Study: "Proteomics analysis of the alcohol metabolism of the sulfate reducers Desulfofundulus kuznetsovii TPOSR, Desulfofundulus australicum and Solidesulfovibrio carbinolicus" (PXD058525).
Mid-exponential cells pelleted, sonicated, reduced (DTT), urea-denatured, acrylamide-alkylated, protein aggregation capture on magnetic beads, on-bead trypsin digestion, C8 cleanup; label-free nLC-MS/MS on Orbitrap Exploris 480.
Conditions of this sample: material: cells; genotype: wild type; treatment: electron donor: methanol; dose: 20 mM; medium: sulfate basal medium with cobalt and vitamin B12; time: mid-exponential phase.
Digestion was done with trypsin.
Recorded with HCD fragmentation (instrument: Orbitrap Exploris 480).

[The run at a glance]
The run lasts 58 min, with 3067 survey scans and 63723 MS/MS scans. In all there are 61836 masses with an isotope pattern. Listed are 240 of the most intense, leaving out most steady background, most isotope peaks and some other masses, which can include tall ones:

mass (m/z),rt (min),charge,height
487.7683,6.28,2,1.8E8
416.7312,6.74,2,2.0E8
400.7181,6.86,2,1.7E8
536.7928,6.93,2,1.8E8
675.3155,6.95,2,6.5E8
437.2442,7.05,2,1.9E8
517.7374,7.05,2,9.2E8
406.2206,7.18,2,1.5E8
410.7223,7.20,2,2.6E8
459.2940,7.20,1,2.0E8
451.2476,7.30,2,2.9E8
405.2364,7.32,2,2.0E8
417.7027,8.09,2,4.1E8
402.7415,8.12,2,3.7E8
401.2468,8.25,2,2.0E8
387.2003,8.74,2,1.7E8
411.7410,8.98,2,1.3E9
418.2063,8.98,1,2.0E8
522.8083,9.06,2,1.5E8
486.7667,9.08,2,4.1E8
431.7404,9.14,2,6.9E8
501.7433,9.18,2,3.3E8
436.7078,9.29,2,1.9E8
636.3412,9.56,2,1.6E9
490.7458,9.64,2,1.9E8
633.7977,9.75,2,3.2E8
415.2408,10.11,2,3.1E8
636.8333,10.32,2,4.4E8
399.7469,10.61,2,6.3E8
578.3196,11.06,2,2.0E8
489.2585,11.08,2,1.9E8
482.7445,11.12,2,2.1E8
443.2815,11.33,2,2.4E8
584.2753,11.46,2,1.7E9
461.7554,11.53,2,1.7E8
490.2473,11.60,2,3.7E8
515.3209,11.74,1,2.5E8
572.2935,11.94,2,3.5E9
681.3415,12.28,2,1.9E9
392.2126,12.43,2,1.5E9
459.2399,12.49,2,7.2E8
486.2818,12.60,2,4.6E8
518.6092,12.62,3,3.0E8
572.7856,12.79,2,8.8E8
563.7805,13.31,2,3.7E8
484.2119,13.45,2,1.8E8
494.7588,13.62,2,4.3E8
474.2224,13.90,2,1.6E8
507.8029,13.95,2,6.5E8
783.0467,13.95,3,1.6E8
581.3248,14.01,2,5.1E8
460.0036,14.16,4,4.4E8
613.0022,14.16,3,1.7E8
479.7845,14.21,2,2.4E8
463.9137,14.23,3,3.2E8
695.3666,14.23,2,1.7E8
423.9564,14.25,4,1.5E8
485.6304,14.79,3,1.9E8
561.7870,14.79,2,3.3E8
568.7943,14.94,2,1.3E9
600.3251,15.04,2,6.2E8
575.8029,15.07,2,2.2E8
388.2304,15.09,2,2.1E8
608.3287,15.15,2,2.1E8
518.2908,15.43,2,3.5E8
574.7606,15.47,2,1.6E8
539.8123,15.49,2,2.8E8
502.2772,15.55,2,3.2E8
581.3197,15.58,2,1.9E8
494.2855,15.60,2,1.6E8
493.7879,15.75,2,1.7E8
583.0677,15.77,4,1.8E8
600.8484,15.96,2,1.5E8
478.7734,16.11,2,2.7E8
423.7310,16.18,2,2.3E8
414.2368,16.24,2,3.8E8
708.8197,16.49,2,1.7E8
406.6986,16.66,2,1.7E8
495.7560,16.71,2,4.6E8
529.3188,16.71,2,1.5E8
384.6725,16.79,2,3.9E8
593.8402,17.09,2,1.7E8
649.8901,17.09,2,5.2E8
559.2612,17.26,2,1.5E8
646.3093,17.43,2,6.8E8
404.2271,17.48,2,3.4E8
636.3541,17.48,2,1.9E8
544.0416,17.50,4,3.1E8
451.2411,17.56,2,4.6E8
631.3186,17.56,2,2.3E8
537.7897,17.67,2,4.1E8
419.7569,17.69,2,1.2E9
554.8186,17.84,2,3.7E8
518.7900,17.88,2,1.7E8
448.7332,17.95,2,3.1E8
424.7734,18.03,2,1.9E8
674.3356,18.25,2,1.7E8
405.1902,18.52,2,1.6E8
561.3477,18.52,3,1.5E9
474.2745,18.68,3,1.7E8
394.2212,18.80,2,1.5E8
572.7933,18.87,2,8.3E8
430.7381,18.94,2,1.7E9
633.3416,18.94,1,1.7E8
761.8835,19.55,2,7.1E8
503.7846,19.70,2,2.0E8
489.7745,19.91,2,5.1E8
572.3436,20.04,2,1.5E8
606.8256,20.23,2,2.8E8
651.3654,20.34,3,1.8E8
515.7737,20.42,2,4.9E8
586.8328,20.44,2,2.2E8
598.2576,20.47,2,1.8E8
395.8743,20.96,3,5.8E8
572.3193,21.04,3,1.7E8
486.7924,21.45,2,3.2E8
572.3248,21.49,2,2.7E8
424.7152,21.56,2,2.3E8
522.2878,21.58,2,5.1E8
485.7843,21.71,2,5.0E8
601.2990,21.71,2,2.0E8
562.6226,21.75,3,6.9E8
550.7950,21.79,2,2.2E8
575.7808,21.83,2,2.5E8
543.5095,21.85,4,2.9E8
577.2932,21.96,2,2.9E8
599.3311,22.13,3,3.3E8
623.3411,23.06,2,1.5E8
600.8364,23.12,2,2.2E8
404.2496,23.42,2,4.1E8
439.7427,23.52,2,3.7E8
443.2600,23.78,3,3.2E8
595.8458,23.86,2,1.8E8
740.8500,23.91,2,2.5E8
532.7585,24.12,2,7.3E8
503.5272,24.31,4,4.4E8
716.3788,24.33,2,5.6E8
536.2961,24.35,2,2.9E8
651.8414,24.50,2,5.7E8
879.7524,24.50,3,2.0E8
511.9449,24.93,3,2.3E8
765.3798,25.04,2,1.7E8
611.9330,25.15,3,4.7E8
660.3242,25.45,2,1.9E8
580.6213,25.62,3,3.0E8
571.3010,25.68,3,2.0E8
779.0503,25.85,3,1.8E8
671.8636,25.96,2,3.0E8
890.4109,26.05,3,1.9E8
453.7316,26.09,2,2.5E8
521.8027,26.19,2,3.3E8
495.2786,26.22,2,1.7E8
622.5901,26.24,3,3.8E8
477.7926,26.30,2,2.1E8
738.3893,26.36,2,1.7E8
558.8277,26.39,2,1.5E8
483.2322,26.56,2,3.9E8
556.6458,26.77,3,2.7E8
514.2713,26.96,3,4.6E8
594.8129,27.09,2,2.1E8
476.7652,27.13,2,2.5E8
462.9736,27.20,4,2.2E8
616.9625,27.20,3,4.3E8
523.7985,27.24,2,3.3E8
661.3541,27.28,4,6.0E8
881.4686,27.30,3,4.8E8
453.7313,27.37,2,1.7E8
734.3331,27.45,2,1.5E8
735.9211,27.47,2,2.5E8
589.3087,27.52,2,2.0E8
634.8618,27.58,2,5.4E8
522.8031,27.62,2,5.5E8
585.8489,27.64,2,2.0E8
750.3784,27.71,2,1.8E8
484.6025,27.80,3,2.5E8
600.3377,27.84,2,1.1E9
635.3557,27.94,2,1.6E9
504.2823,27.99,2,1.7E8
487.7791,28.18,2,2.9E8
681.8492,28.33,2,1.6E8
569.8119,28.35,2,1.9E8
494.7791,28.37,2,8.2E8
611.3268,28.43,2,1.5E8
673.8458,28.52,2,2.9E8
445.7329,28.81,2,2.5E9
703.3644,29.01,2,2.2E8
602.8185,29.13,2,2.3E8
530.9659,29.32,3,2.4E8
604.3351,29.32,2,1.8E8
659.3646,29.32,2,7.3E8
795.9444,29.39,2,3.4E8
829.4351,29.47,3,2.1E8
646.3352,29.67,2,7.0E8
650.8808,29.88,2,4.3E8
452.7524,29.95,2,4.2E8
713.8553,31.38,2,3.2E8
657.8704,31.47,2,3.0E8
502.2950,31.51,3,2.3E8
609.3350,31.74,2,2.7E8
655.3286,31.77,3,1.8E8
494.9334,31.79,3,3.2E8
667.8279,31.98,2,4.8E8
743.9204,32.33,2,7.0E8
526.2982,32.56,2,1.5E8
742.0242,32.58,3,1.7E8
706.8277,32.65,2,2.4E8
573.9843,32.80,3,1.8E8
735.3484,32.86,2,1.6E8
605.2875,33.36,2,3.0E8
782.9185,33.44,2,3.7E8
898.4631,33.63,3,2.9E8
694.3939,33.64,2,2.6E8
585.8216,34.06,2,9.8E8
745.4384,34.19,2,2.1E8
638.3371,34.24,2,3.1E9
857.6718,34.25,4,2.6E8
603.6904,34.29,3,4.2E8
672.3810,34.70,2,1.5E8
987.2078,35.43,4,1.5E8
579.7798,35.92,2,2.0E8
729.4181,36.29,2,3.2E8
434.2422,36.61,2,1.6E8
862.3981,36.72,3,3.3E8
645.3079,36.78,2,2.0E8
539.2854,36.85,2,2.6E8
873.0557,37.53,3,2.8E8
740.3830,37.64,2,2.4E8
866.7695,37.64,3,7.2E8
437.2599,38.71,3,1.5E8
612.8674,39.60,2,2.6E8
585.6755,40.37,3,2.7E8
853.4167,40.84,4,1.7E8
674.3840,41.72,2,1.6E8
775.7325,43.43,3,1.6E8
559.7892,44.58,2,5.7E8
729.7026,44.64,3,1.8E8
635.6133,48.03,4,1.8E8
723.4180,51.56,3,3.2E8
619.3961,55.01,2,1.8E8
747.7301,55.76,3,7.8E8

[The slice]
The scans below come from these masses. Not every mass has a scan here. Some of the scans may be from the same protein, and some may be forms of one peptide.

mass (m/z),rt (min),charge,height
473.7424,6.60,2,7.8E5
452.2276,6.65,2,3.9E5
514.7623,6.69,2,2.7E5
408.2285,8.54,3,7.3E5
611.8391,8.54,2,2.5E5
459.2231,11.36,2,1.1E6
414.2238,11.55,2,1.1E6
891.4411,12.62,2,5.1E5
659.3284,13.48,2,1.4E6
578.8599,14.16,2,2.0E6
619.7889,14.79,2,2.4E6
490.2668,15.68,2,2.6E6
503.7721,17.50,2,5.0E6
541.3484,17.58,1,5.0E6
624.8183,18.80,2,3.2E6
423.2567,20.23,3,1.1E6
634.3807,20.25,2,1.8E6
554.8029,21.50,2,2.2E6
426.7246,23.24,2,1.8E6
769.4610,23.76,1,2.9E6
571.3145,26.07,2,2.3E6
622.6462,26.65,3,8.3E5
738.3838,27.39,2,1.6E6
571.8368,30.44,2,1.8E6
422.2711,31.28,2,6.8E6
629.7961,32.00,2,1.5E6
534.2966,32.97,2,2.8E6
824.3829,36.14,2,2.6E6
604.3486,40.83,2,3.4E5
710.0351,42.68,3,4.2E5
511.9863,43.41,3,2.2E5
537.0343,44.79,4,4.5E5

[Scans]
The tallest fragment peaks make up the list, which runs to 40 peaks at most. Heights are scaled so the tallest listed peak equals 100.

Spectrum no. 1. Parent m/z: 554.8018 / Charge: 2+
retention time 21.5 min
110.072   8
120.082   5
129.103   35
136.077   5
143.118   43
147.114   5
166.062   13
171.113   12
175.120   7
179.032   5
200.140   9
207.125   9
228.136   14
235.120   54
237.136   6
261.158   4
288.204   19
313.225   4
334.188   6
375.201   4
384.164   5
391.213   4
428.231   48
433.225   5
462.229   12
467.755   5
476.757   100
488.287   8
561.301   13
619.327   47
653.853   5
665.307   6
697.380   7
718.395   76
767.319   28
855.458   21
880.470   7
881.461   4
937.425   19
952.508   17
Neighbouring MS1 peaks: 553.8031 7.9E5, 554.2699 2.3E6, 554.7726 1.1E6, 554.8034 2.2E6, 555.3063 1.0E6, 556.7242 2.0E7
ID: GVPHVMAELR (confidence 99%)
Protein: B12-binding domain-containing radical SAM protein (C3Y92_18920, A0A4P6HQX3, Solidesulfovibrio carbinolicus)
Labelled peaks: 175.120 [y1], 288.204 [y2], 488.287 [y4], 619.327 [y5], 718.395 [y6], 855.458 [y7], 428.231 [y7++], 952.508 [y8], 476.757 [y8++], 391.213 [b4], 467.755 [y8-H2O++], 129.103 [a2], 207.125 [int. PH-CO], 235.120 [int. PH], 237.136 [int. HV], 334.188 [int. VPH], 665.307 [int. PHVMAE], 110.072 [immonium H]

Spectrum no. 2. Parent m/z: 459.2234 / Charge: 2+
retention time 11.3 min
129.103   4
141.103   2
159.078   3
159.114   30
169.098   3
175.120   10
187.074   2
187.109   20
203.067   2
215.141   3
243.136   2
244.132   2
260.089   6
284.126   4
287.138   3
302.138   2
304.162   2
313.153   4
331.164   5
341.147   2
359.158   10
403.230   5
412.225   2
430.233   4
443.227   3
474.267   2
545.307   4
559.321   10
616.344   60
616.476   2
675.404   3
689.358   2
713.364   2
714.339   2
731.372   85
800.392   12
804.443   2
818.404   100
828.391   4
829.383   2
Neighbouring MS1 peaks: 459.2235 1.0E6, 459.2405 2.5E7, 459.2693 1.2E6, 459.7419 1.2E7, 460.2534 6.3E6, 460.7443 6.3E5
ID: GEGEAALDR (confidence 80%)
Protein: B12-binding domain-containing radical SAM protein (C3Y92_18920, A0A4P6HQX3, Solidesulfovibrio carbinolicus), if the peptide is right
Labelled peaks: 175.120 [y1], 403.230 [y3], 474.267 [y4], 545.307 [y5], 731.372 [y7], 187.074 [b2], 713.364 [y7-H2O], 714.339 [y7-NH3], 159.078 [a2]
Likely interfering peptide: VSDGVGVER/2 at m/z 459.24, with 187.109 [b2], 302.138 [b3], 304.162 [y2], 359.158 [b4], 559.321 [y5], 616.344 [y6], 818.404 [y8]

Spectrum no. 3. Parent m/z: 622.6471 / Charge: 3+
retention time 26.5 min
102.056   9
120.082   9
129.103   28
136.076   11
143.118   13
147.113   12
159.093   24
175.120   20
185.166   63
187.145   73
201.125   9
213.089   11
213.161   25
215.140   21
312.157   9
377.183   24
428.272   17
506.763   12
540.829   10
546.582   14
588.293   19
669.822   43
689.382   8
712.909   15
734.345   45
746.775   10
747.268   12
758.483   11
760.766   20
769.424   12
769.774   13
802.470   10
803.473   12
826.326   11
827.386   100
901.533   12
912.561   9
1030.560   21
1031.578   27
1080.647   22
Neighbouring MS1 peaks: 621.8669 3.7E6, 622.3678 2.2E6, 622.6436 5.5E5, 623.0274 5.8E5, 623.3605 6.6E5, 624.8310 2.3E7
ID: VIWEYYGGHDRFPAR (confidence 90%)
Protein: Exopolyphosphatase (C3Y92_16750, A0A4P6HQ17, Solidesulfovibrio carbinolicus)
Labelled peaks: 175.120 [y1], 506.763 [y9++], 588.293 [y10++], 669.822 [y11++], 734.345 [y12++], 827.386 [y13++], 213.161 [b2], 185.166 [a2], 102.056 [immonium E], 120.082 [immonium F], 136.076 [immonium Y], 159.093 [immonium W]

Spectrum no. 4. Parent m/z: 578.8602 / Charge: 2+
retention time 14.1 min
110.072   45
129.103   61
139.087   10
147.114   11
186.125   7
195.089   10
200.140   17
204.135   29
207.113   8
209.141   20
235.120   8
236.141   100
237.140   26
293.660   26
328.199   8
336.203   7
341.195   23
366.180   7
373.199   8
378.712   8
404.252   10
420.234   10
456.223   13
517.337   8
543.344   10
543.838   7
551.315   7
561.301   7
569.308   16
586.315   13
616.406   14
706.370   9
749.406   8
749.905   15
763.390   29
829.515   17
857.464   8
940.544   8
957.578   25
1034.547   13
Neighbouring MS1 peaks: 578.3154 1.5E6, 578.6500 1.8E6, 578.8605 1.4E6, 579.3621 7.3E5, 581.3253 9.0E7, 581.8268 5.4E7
ID: AKQNVVLTVGK (confidence 99%)
Protein: Exopolyphosphatase (C3Y92_16750, A0A4P6HQ17, Solidesulfovibrio carbinolicus)
Labelled peaks: 147.114 [y1], 204.135 [y2], 404.252 [y4], 517.337 [y5], 616.406 [y6], 829.515 [y8], 957.578 [y9], 543.344 [y10++], 200.140 [b2], 328.199 [b3], 129.103 [y1-H2O], 186.125 [y2-H2O], 940.544 [y9-NH3]

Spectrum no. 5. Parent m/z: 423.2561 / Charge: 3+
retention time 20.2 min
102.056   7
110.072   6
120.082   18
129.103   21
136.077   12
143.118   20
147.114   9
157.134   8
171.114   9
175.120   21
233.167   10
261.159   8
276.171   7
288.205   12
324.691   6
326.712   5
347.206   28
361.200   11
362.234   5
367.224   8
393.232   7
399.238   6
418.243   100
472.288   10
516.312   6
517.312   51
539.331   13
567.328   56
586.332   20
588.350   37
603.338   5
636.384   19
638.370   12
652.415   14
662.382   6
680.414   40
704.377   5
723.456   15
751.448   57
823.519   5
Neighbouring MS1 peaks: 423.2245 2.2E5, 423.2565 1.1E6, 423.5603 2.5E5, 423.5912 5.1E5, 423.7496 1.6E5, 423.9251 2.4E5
ID: LREPALAVAATR (confidence 99%)
Protein: histidine kinase (C3Y92_19780, A0A4P6HR89, Solidesulfovibrio carbinolicus)
Labelled peaks: 175.120 [y1], 276.171 [y2], 347.206 [y3], 418.243 [y4], 517.312 [y5], 588.350 [y6], 399.238 [b3], 567.328 [b5], 680.414 [b6], 751.448 [b7], 367.224 [b7-H2O++], 539.331 [a5], 652.415 [a6], 723.456 [a7], 143.118 [int. AV-CO], 171.114 [int. AV], 102.056 [immonium E]

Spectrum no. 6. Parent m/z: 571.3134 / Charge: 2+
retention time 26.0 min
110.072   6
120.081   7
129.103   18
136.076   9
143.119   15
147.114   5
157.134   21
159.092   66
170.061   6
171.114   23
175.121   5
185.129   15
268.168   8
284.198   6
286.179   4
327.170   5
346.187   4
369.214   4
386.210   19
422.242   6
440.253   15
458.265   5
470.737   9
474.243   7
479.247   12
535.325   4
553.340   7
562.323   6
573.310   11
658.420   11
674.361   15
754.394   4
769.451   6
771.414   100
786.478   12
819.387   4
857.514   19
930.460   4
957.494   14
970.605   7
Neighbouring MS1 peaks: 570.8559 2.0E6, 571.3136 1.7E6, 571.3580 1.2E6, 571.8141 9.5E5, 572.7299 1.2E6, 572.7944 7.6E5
ID: AIWPTVQGNR (confidence 99%)
Protein: Uncharacterized protein (C3Y92_04955, A0A4P6HJI4, Solidesulfovibrio carbinolicus)
Labelled peaks: 175.121 [y1], 346.187 [y3], 474.243 [y4], 573.310 [y5], 674.361 [y6], 771.414 [y7], 386.210 [y7++], 957.494 [y8], 479.247 [y8++], 185.129 [b2], 754.394 [y7-NH3], 470.737 [y8-NH3++], 157.134 [a2], 159.092 [immonium W]
Likely interfering peptide: VALAQSPLLTK/2 at m/z 570.86, with 147.114 [y1], 171.114 [b2], 284.198 [b3], 658.420 [y6], 786.478 [y7], 857.514 [y8]

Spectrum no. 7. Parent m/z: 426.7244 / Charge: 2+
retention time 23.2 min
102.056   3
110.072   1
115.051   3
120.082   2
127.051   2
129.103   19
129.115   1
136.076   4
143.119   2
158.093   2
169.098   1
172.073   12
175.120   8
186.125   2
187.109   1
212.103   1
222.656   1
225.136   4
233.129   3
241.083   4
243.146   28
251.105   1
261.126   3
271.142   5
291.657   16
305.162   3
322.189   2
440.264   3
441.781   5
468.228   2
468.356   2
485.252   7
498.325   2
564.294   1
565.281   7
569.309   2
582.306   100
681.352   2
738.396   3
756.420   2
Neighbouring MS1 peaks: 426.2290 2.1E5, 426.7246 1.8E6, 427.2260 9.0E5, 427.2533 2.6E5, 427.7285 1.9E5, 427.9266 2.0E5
ID: GGGVPYFR (confidence 99%)
Protein: B12-binding domain-containing radical SAM protein (C3Y92_18920, A0A4P6HQX3, Solidesulfovibrio carbinolicus)
Labelled peaks: 175.120 [y1], 322.189 [y2], 485.252 [y3], 582.306 [y4], 291.657 [y4++], 738.396 [y6], 115.051 [b2], 172.073 [b3], 271.142 [b4], 158.093 [y1-NH3], 305.162 [y2-NH3], 468.228 [y3-NH3], 564.294 [y4-H2O], 565.281 [y4-NH3], 243.146 [a4], 233.129 [int. PY-CO], 261.126 [int. PY], 120.082 [immonium F], 129.115 [immonium R], 136.076 [immonium Y]

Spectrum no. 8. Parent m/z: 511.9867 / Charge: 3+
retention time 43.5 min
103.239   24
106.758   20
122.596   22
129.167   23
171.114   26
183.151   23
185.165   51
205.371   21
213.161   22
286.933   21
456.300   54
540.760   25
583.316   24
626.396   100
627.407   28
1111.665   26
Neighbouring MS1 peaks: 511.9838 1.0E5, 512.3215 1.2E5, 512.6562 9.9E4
ID: IVPLTAEALGLALPR (confidence 90%)
Protein: B12-binding domain-containing radical SAM protein (C3Y92_18920, A0A4P6HQX3, Solidesulfovibrio carbinolicus)
Labelled peaks: 456.300 [y4], 626.396 [y6], 1111.665 [y11], 213.161 [b2], 185.165 [a2], 171.114 [int. LG]

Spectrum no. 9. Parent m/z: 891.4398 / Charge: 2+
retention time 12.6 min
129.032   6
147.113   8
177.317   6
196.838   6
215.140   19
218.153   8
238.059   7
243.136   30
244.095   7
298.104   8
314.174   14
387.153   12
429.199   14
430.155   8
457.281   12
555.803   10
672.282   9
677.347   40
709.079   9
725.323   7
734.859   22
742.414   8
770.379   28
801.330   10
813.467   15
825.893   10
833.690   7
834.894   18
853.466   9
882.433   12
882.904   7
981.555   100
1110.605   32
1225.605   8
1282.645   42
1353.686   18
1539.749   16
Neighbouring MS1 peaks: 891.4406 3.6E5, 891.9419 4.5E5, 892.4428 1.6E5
ID: IEADAGDEPAAERPAAAK (confidence 99%)
Protein: Uncharacterized protein (C3Y92_04955, A0A4P6HJI4, Solidesulfovibrio carbinolicus)
Labelled peaks: 147.113 [y1], 218.153 [y2], 457.281 [y5], 813.467 [y8], 981.555 [y10], 1110.605 [y11], 555.803 [y11++], 1282.645 [y13], 1353.686 [y14], 677.347 [y14++], 734.859 [y15++], 1539.749 [y16], 770.379 [y16++], 834.894 [y17++], 243.136 [b2], 314.174 [b3], 429.199 [b4], 672.282 [b7], 801.330 [b8], 825.893 [y17-H2O++], 215.140 [a2], 882.433 [parent-H2O++], 244.095 [int. DAG], 387.153 [int. EADA]

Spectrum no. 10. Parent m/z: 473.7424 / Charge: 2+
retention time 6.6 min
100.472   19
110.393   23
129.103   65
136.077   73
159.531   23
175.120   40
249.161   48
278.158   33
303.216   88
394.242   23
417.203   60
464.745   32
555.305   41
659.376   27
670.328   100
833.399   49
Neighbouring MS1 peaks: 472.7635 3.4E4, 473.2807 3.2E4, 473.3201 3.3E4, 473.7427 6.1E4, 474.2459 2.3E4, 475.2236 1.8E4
ID: IYDHDKR (confidence 95%)
Protein: histidine kinase (C3Y92_19780, A0A4P6HR89, Solidesulfovibrio carbinolicus)
Labelled peaks: 175.120 [y1], 303.216 [y2], 555.305 [y4], 278.158 [y4++], 670.328 [y5], 833.399 [y6], 417.203 [y6++], 249.161 [a2], 464.745 [parent-H2O++], 136.077 [immonium Y]

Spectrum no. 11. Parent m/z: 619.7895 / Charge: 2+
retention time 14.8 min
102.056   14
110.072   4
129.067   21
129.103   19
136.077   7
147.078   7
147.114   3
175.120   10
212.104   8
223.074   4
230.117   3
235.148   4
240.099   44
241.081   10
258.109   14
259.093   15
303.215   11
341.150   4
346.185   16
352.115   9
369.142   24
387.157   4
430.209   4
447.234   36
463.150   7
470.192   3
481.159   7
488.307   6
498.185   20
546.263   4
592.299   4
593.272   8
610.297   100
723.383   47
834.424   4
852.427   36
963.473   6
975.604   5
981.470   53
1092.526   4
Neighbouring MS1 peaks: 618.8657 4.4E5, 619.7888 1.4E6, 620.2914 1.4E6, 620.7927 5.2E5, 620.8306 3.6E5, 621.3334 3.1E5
ID: EQEEIYTGNR (confidence 99%)
Protein: Exopolyphosphatase (C3Y92_16750, A0A4P6HQ17, Solidesulfovibrio carbinolicus)
Labelled peaks: 175.120 [y1], 346.185 [y3], 447.234 [y4], 610.297 [y5], 723.383 [y6], 852.427 [y7], 981.470 [y8], 258.109 [b2], 387.157 [b3], 430.209 [y4-NH3], 593.272 [y5-NH3], 834.424 [y7-H2O], 546.263 [y9-H2O++], 240.099 [b2-H2O], 241.081 [b2-NH3], 369.142 [b3-H2O], 498.185 [b4-H2O], 102.056 [a1], 230.117 [a2], 259.093 [int. EE], 136.077 [immonium Y]

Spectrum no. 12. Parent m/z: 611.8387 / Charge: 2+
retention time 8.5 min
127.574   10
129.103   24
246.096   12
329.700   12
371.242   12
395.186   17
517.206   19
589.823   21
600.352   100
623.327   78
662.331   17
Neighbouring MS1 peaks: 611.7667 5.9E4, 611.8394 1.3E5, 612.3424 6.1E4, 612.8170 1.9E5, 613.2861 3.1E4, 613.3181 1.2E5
ID: TLRHDPTVAGR (confidence 60%)
Protein: B12-binding domain-containing radical SAM protein (C3Y92_18920, A0A4P6HQX3, Solidesulfovibrio carbinolicus), if the peptide is right
Labelled peaks: 600.352 [y6], 371.242 [b3], 623.327 [b5]

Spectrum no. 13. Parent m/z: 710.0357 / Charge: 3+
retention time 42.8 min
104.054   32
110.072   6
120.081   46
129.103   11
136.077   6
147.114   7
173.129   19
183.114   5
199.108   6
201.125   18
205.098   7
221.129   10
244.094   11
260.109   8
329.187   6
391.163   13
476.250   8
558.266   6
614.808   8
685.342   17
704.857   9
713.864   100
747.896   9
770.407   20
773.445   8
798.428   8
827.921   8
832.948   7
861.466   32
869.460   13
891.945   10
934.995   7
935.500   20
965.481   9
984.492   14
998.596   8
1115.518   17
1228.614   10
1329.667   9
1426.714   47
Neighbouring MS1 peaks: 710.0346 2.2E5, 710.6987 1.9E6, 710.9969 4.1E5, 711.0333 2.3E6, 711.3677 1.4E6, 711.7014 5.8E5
ID: AGMFGGIFDFSPKPDTVTLK (confidence 90%)
Protein: histidine kinase (C3Y92_19780, A0A4P6HR89, Solidesulfovibrio carbinolicus)
Labelled peaks: 147.114 [y1], 773.445 [y7], 998.596 [y9], 747.896 [y13++], 832.948 [y15++], 861.466 [y16++], 934.995 [y17++], 260.109 [b3], 129.103 [y1-H2O], 104.054 [immonium M], 120.081 [immonium F]
Likely interfering peptide: VTFGADIPTLMDALGHSTQR/3 at m/z 710.70, with 201.125 [b2], 476.250 [b5], 685.342 [y6], 798.428 [y7], 869.460 [y8], 984.492 [y9], 1228.614 [y11], 1329.667 [y12], 1426.714 [y13]

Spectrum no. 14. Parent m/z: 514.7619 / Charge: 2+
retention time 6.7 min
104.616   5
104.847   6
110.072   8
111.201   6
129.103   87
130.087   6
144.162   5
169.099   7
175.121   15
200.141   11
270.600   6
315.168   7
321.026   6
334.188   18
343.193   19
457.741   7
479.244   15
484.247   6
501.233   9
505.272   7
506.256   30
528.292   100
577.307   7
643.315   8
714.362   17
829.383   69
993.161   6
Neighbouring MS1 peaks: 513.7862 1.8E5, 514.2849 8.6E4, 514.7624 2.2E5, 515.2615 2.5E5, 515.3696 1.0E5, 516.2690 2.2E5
ID: AKDADPANAR (confidence 99%)
Protein: histidine kinase (C3Y92_19780, A0A4P6HR89, Solidesulfovibrio carbinolicus)
Labelled peaks: 175.121 [y1], 528.292 [y5], 643.315 [y6], 714.362 [y7], 829.383 [y8], 479.244 [y9++], 200.141 [b2], 315.168 [b3], 501.233 [b5], 506.256 [parent-NH3++], 169.099 [int. PA]

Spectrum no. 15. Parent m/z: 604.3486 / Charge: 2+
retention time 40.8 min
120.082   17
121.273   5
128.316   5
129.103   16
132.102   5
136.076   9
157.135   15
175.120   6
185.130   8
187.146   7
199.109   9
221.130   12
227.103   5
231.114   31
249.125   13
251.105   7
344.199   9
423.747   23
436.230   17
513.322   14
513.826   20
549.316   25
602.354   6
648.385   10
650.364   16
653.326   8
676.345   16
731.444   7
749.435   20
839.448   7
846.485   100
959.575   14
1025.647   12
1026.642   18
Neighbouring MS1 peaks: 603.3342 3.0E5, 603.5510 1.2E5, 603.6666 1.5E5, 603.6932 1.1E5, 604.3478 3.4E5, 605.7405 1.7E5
ID: FTLPTVIGFGR (confidence 99%)
Protein: histidine kinase (C3Y92_19780, A0A4P6HR89, Solidesulfovibrio carbinolicus)
Labelled peaks: 175.120 [y1], 436.230 [y4], 549.316 [y5], 648.385 [y6], 749.435 [y7], 846.485 [y8], 423.747 [y8++], 959.575 [y9], 249.125 [b2], 231.114 [b2-H2O], 344.199 [b3-H2O], 221.130 [a2], 199.109 [int. PT], 120.082 [immonium F]

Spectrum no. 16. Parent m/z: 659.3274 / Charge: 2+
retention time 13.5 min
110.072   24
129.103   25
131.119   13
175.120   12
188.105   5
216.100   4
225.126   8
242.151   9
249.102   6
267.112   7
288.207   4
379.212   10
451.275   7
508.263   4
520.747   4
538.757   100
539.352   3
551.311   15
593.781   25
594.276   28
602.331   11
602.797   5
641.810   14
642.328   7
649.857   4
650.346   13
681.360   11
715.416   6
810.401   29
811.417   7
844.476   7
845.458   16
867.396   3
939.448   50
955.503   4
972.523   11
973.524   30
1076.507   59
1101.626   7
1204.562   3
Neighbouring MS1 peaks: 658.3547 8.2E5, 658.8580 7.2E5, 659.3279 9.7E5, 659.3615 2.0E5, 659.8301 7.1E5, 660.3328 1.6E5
ID: IQHEETEIYR (confidence 99%)
Protein: B12-binding domain-containing radical SAM protein (C3Y92_18920, A0A4P6HQX3, Solidesulfovibrio carbinolicus)
Labelled peaks: 175.120 [y1], 451.275 [y3], 681.360 [y5], 810.401 [y6], 939.448 [y7], 1076.507 [y8], 538.757 [y8++], 1204.562 [y9], 242.151 [b2], 379.212 [b3], 867.396 [b7], 593.781 [y9-H2O++], 594.276 [y9-NH3++], 225.126 [b2-NH3], 267.112 [int. HE], 110.072 [immonium H]

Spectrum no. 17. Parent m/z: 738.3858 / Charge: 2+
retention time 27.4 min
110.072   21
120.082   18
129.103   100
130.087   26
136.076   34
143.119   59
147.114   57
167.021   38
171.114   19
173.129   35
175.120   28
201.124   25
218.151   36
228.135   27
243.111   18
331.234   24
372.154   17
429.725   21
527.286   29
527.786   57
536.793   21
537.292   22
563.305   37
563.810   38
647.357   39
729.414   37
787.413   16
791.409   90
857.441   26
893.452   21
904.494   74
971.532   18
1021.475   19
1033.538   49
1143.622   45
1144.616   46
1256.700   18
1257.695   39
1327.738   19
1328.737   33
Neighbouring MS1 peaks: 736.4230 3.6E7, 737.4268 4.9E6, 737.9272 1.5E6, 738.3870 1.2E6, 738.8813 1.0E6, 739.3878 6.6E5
ID: SINQELGSPEFVR (confidence 99%)
Protein: Peptidyl-tRNA hydrolase (pth, A0A4P6HM29, Solidesulfovibrio carbinolicus)
Labelled peaks: 175.120 [y1], 647.357 [y5], 791.409 [y7], 904.494 [y8], 1033.538 [y9], 201.124 [b2], 173.129 [a2], 372.154 [int. NQE], 120.082 [immonium F]

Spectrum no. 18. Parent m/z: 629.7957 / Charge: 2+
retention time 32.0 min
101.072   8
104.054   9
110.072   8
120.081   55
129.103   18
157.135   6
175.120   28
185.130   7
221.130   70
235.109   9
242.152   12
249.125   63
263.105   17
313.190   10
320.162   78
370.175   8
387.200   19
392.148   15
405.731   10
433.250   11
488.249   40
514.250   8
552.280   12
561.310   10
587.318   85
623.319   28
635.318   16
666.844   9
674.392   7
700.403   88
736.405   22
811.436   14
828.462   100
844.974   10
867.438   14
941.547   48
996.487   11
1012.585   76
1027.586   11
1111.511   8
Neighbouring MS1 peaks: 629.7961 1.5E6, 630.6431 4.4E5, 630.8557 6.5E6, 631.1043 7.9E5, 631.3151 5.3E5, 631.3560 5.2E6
ID: FDEMLAYVDR (confidence 99%)
Protein: Exopolyphosphatase (C3Y92_16750, A0A4P6HQ17, Solidesulfovibrio carbinolicus)
Labelled peaks: 175.120 [y1], 552.280 [y4], 623.319 [y5], 736.405 [y6], 867.438 [y7], 996.487 [y8], 1111.511 [y9], 263.105 [b2], 392.148 [b3], 235.109 [a2], 104.054 [immonium M], 120.081 [immonium F]

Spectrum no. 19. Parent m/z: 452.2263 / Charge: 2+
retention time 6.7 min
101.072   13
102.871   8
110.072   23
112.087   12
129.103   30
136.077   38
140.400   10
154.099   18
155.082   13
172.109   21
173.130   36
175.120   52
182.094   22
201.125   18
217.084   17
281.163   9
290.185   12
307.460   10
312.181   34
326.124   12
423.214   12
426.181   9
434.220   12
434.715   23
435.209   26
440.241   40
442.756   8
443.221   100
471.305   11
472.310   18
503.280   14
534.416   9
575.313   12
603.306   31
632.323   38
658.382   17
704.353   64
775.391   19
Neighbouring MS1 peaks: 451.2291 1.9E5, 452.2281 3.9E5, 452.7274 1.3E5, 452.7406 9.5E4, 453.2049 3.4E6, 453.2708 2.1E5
ID: QATYQHR (confidence 99%)
Protein: Uncharacterized protein (C3Y92_03845, A0A4V0YQI5, Solidesulfovibrio carbinolicus)
Labelled peaks: 175.120 [y1], 312.181 [y2], 440.241 [y3], 603.306 [y4], 704.353 [y5], 775.391 [y6], 423.214 [y3-NH3], 182.094 [b2-H2O], 101.072 [a1], 172.109 [a2], 443.221 [parent-H2O++], 110.072 [immonium H], 112.087 [immonium R-NH3], 136.077 [immonium Y]

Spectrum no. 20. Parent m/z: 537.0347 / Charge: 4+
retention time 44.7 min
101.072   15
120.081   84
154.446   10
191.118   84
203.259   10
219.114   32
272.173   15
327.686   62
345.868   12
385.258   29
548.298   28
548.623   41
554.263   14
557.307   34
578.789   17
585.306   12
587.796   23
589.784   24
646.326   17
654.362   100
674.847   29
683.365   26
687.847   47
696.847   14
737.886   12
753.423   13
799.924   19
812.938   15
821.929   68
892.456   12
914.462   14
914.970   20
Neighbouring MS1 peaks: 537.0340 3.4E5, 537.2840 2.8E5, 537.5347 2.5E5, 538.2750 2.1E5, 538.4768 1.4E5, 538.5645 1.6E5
ID: none found

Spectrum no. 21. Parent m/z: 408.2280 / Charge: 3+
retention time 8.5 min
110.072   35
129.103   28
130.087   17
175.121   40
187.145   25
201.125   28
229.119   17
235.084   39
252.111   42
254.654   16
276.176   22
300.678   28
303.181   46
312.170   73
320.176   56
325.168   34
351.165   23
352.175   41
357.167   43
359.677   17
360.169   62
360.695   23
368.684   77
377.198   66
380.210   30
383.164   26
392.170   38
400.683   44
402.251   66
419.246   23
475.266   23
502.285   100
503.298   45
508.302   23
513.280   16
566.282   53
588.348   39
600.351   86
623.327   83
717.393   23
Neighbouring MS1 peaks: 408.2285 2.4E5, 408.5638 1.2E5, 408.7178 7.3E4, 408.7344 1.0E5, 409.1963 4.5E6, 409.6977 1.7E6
ID: TLRHDPTVAGR (confidence 99%)
Protein: B12-binding domain-containing radical SAM protein (C3Y92_18920, A0A4P6HQX3, Solidesulfovibrio carbinolicus)
Labelled peaks: 175.121 [y1], 303.181 [y3], 402.251 [y4], 503.298 [y5], 600.351 [y6], 300.678 [y6++], 508.302 [b4], 254.654 [b4++], 623.327 [b5], 312.170 [b5++], 360.695 [b6++], 187.145 [a2], 110.072 [immonium H]

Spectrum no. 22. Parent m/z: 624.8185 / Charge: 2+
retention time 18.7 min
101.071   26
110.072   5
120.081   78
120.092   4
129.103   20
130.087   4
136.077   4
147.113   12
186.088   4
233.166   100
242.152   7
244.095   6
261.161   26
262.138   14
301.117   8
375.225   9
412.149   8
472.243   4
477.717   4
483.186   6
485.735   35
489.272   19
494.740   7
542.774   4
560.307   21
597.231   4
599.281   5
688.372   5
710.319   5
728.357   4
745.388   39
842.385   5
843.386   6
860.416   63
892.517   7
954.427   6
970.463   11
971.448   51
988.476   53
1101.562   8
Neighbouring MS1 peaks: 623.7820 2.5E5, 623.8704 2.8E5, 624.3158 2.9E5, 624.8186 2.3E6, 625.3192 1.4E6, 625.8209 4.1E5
ID: FLQDGQANLDK (confidence 99%)
Protein: Uncharacterized protein (C3Y92_04955, A0A4P6HJI4, Solidesulfovibrio carbinolicus)
Labelled peaks: 147.113 [y1], 262.138 [y2], 375.225 [y3], 489.272 [y4], 560.307 [y5], 688.372 [y6], 745.388 [y7], 860.416 [y8], 988.476 [y9], 494.740 [y9++], 1101.562 [y10], 261.161 [b2], 129.103 [y1-H2O], 130.087 [y1-NH3], 472.243 [y4-NH3], 728.357 [y7-NH3], 843.386 [y8-NH3], 971.448 [y9-NH3], 485.735 [y9-H2O++], 542.774 [y10-NH3++], 970.463 [b9-NH3], 233.166 [a2], 186.088 [int. GQ], 242.152 [int. LQ], 244.095 [int. QD], 301.117 [int. QDG], 101.071 [immonium Q], 120.081 [immonium F]

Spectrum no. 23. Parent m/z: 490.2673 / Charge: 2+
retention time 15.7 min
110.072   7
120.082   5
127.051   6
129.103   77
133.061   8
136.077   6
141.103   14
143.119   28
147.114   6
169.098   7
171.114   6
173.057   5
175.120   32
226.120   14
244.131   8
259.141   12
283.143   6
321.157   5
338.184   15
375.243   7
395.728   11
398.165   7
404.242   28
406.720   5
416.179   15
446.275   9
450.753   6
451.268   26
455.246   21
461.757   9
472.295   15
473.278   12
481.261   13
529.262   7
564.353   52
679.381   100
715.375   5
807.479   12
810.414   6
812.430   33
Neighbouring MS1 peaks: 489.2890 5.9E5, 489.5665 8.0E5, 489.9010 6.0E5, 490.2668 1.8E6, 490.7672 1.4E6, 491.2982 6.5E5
ID: GDKDLLYR (confidence 99%)
Protein: histidine kinase (C3Y92_19780, A0A4P6HR89, Solidesulfovibrio carbinolicus)
Labelled peaks: 175.120 [y1], 338.184 [y2], 451.268 [y3], 564.353 [y4], 679.381 [y5], 807.479 [y6], 404.242 [y6++], 461.757 [y7++], 173.057 [b2], 416.179 [b4], 529.262 [b5], 321.157 [y2-NH3], 395.728 [y6-NH3++], 283.143 [b3-H2O], 398.165 [b4-H2O], 481.261 [parent-H2O++], 244.131 [int. DK], 136.077 [immonium Y]

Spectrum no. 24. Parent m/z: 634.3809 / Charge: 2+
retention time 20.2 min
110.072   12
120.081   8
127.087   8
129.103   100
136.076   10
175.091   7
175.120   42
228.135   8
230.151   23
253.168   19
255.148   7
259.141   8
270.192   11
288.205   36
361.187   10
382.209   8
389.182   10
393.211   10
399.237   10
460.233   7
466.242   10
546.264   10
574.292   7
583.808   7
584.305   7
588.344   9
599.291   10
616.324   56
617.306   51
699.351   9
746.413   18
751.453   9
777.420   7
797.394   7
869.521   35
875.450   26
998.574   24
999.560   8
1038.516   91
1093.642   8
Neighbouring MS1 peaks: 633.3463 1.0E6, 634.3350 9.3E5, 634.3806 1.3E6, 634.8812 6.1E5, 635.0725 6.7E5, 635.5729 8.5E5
The same neutral mass as scan 5, at another charge and at about the same time. The peaks in common include scan 5's b3, b7, y1 and y6.
ID: LREPALAVAATR (confidence 90%)
Protein: histidine kinase (C3Y92_19780, A0A4P6HR89, Solidesulfovibrio carbinolicus)
Labelled peaks: 175.120 [y1], 588.344 [y6], 869.521 [y9], 998.574 [y10], 270.192 [b2], 399.237 [b3], 751.453 [b7], 1093.642 [b11], 259.141 [y2-NH3], 253.168 [b2-NH3], 382.209 [b3-NH3]

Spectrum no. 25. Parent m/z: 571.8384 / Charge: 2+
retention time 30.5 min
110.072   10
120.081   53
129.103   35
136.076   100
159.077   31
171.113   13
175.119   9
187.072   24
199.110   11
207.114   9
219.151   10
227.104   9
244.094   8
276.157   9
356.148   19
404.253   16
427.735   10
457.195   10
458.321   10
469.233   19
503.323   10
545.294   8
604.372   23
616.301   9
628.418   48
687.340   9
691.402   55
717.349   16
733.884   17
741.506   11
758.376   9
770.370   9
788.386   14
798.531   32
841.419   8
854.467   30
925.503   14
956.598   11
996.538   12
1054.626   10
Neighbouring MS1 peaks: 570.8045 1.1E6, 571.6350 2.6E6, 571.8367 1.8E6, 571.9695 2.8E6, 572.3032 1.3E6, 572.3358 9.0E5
ID: DAGTGLGLAIVR (confidence 85%)
Protein: histidine kinase (C3Y92_19780, A0A4P6HR89, Solidesulfovibrio carbinolicus)
Labelled peaks: 175.119 [y1], 628.418 [y6], 741.506 [y7], 798.531 [y8], 956.598 [y10], 187.072 [b2], 244.094 [b3], 159.077 [a2]

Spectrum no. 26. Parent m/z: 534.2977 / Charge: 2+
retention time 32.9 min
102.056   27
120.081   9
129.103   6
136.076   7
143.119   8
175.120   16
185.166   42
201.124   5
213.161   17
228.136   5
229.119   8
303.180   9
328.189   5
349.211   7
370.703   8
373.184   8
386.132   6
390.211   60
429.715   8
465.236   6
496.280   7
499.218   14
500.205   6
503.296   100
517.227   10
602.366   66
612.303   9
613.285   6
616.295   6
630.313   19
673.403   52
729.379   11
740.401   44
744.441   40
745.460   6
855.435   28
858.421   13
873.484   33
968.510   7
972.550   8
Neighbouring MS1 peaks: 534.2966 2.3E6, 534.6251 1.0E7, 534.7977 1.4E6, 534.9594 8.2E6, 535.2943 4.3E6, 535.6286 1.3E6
ID: VLDPFFTTK (confidence 99%)
Protein: histidine kinase (C3Y92_19780, A0A4P6HR89, Solidesulfovibrio carbinolicus)
Labelled peaks: 349.211 [y3], 496.280 [y4], 740.401 [y6], 370.703 [y6++], 855.435 [y7], 968.510 [y8], 213.161 [b2], 328.189 [b3], 129.103 [y1-H2O], 185.166 [a2], 120.081 [immonium F]
Likely interfering peptide: INDSSLVEAAVLSQR/3 at m/z 534.63, with 175.120 [y1], 228.136 [b2], 303.180 [y2], 390.211 [y3], 503.296 [y4], 517.227 [b5], 602.366 [y5], 630.313 [b6], 673.403 [y6], 729.379 [b7], 744.441 [y7], 858.421 [b8], 873.484 [y8], 972.550 [y9]

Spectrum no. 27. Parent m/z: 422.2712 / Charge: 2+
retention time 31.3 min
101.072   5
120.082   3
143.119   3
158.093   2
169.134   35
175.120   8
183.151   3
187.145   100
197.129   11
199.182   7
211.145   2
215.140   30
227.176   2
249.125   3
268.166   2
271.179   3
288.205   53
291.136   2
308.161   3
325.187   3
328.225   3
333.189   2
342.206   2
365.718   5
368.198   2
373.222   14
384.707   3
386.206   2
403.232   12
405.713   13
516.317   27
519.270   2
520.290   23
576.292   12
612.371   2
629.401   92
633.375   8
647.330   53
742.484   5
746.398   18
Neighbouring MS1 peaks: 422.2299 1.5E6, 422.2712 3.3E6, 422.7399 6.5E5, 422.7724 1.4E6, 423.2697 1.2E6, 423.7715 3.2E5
ID: TLLIDLR (confidence 99%)
Protein: Exopolyphosphatase (C3Y92_16750, A0A4P6HQ17, Solidesulfovibrio carbinolicus)
Labelled peaks: 175.120 [y1], 288.205 [y2], 403.232 [y3], 516.317 [y4], 629.401 [y5], 742.484 [y6], 215.140 [b2], 328.225 [b3], 158.093 [y1-NH3], 271.179 [y2-NH3], 386.206 [y3-NH3], 612.371 [y5-NH3], 197.129 [b2-H2O], 187.145 [a2], 199.182 [int. LL-CO], 227.176 [int. LL], 342.206 [int. LID]

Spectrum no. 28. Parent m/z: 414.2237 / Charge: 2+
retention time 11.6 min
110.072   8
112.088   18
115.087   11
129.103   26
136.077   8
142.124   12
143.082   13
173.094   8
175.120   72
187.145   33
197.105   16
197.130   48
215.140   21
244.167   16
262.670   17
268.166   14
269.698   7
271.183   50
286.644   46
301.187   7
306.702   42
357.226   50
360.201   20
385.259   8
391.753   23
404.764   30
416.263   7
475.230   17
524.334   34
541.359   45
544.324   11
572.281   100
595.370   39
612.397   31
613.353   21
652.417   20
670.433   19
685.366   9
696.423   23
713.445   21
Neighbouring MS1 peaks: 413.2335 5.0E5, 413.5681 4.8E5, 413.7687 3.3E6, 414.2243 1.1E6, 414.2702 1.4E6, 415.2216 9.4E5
ID: unidentified

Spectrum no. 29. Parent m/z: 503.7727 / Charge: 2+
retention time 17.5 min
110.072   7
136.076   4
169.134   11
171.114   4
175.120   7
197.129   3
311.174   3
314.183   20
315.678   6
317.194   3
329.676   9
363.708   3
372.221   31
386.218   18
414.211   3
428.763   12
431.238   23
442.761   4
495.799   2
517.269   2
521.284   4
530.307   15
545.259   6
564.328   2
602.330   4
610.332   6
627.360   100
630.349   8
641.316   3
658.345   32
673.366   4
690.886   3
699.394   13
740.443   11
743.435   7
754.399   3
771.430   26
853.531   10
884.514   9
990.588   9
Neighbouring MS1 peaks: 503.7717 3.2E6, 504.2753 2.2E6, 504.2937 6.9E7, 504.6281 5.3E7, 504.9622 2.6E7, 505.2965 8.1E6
ID: LGYAVGEAAR (confidence 90%)
Protein: B12-binding domain-containing radical SAM protein (C3Y92_18920, A0A4P6HQX3, Solidesulfovibrio carbinolicus)
Labelled peaks: 175.120 [y1], 317.194 [y3], 602.330 [y6], 673.366 [y7], 171.114 [b2], 136.076 [immonium Y]
Likely interfering peptide: LGVNHHLIPVNAAR/3 at m/z 504.29, with 431.238 [y4], 521.284 [b5], 530.307 [y5], 627.360 [y6], 658.345 [b6], 740.443 [y7], 771.430 [b7], 853.531 [y8], 884.514 [b8], 990.588 [y9]

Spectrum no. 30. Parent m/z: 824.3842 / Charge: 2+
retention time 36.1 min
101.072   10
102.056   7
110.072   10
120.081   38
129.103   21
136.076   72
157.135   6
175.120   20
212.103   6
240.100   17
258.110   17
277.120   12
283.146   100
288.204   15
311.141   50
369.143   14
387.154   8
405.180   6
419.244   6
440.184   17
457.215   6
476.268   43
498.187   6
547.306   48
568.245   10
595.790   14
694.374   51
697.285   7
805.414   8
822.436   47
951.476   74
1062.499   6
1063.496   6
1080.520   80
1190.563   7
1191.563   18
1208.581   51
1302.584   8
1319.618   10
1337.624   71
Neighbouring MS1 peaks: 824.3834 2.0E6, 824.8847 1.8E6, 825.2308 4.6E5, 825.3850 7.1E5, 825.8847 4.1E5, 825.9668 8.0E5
ID: YFEQEEQFAGMLR (confidence 99%)
Protein: Exopolyphosphatase (C3Y92_16750, A0A4P6HQ17, Solidesulfovibrio carbinolicus)
Labelled peaks: 175.120 [y1], 288.204 [y2], 419.244 [y3], 476.268 [y4], 547.306 [y5], 694.374 [y6], 822.436 [y7], 951.476 [y8], 1080.520 [y9], 1208.581 [y10], 1337.624 [y11], 311.141 [b2], 440.184 [b3], 568.245 [b4], 697.285 [b5], 805.414 [y7-NH3], 1063.496 [y9-NH3], 1190.563 [y10-H2O], 1191.563 [y10-NH3], 595.790 [y10-H2O++], 1319.618 [y11-H2O], 283.146 [a2], 240.100 [int. EQ-H2O], 258.110 [int. EQ], 277.120 [int. FE], 369.143 [int. EQE-H2O], 387.154 [int. EQE], 405.180 [int. FEQ], 101.072 [immonium Q], 102.056 [immonium E], 120.081 [immonium F], 136.076 [immonium Y]

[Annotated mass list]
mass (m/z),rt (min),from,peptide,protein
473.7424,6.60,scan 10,IYDHDKR,histidine kinase (A0A4P6HR89)
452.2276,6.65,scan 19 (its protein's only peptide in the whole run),QATYQHR,Uncharacterized protein (A0A4V0YQI5) (rests on one peptide)
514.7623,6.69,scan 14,AKDADPANAR,histidine kinase (A0A4P6HR89)
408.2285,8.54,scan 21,TLRHDPTVAGR,B12-binding domain-containing radical SAM protein (A0A4P6HQX3)
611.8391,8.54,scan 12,TLRHDPTVAGR (uncertain),"B12-binding domain-containing radical SAM protein (A0A4P6HQX3), if the peptide is right"
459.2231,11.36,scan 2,GEGEAALDR (uncertain),"B12-binding domain-containing radical SAM protein (A0A4P6HQX3), if the peptide is right"
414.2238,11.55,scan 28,unknown,-
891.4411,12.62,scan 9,IEADAGDEPAAERPAAAK,Uncharacterized protein (A0A4P6HJI4)
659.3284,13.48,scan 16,IQHEETEIYR,B12-binding domain-containing radical SAM protein (A0A4P6HQX3)
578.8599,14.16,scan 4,AKQNVVLTVGK,Exopolyphosphatase (A0A4P6HQ17)
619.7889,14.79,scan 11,EQEEIYTGNR,Exopolyphosphatase (A0A4P6HQ17)
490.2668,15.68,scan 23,GDKDLLYR,histidine kinase (A0A4P6HR89)
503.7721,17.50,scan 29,LGYAVGEAAR,B12-binding domain-containing radical SAM protein (A0A4P6HQX3)
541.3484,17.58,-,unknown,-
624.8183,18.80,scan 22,FLQDGQANLDK,Uncharacterized protein (A0A4P6HJI4)
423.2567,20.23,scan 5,LREPALAVAATR,histidine kinase (A0A4P6HR89)
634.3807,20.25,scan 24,LREPALAVAATR,histidine kinase (A0A4P6HR89)
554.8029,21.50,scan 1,GVPHVMAELR,B12-binding domain-containing radical SAM protein (A0A4P6HQX3)
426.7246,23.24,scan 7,GGGVPYFR,B12-binding domain-containing radical SAM protein (A0A4P6HQX3)
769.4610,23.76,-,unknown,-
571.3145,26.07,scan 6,AIWPTVQGNR,Uncharacterized protein (A0A4P6HJI4)
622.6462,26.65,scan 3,VIWEYYGGHDRFPAR,Exopolyphosphatase (A0A4P6HQ17)
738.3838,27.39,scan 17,SINQELGSPEFVR,pth
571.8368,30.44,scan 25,DAGTGLGLAIVR,histidine kinase (A0A4P6HR89)
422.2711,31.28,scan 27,TLLIDLR,Exopolyphosphatase (A0A4P6HQ17)
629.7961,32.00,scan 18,FDEMLAYVDR,Exopolyphosphatase (A0A4P6HQ17)
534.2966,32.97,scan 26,VLDPFFTTK,histidine kinase (A0A4P6HR89)
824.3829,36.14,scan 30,YFEQEEQFAGMLR,Exopolyphosphatase (A0A4P6HQ17)
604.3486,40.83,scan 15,FTLPTVIGFGR,histidine kinase (A0A4P6HR89)
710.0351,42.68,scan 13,AGMFGGIFDFSPKPDTVTLK,histidine kinase (A0A4P6HR89)
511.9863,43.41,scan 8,IVPLTAEALGLALPR,B12-binding domain-containing radical SAM protein (A0A4P6HQX3)
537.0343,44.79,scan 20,unknown,-

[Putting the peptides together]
- Scans 1, 7, 8, 16, 21 and 29: 6 peptides of B12-binding domain-containing radical SAM protein (C3Y92_18920, A0A4P6HQX3, Solidesulfovibrio carbinolicus). These scans cover residues 192-206, 244-251, 254-263, 426-435, 487-496 and 520-530 of its 532 residues. Scans 2 and 12 may belong here too.
- Scans 3, 4, 11, 18, 27 and 30: 6 peptides of Exopolyphosphatase (C3Y92_16750, A0A4P6HQ17, Solidesulfovibrio carbinolicus). These scans cover residues 89-113, 185-197, 206-222 and 243-253 of its 308 residues.
- Scans 5, 10, 13, 14, 15, 23, 24, 25 and 26: 8 peptides of histidine kinase (C3Y92_19780, A0A4P6HR89, Solidesulfovibrio carbinolicus). These scans cover residues 69-79, 109-115, 152-171, 293-302, 371-378, 398-409 and 433-453 of its 482 residues.
- Scans 6, 9 and 22: 3 peptides of Uncharacterized protein (C3Y92_04955, A0A4P6HJI4, Solidesulfovibrio carbinolicus). These scans cover residues 34-54 and 99-116 of its 248 residues.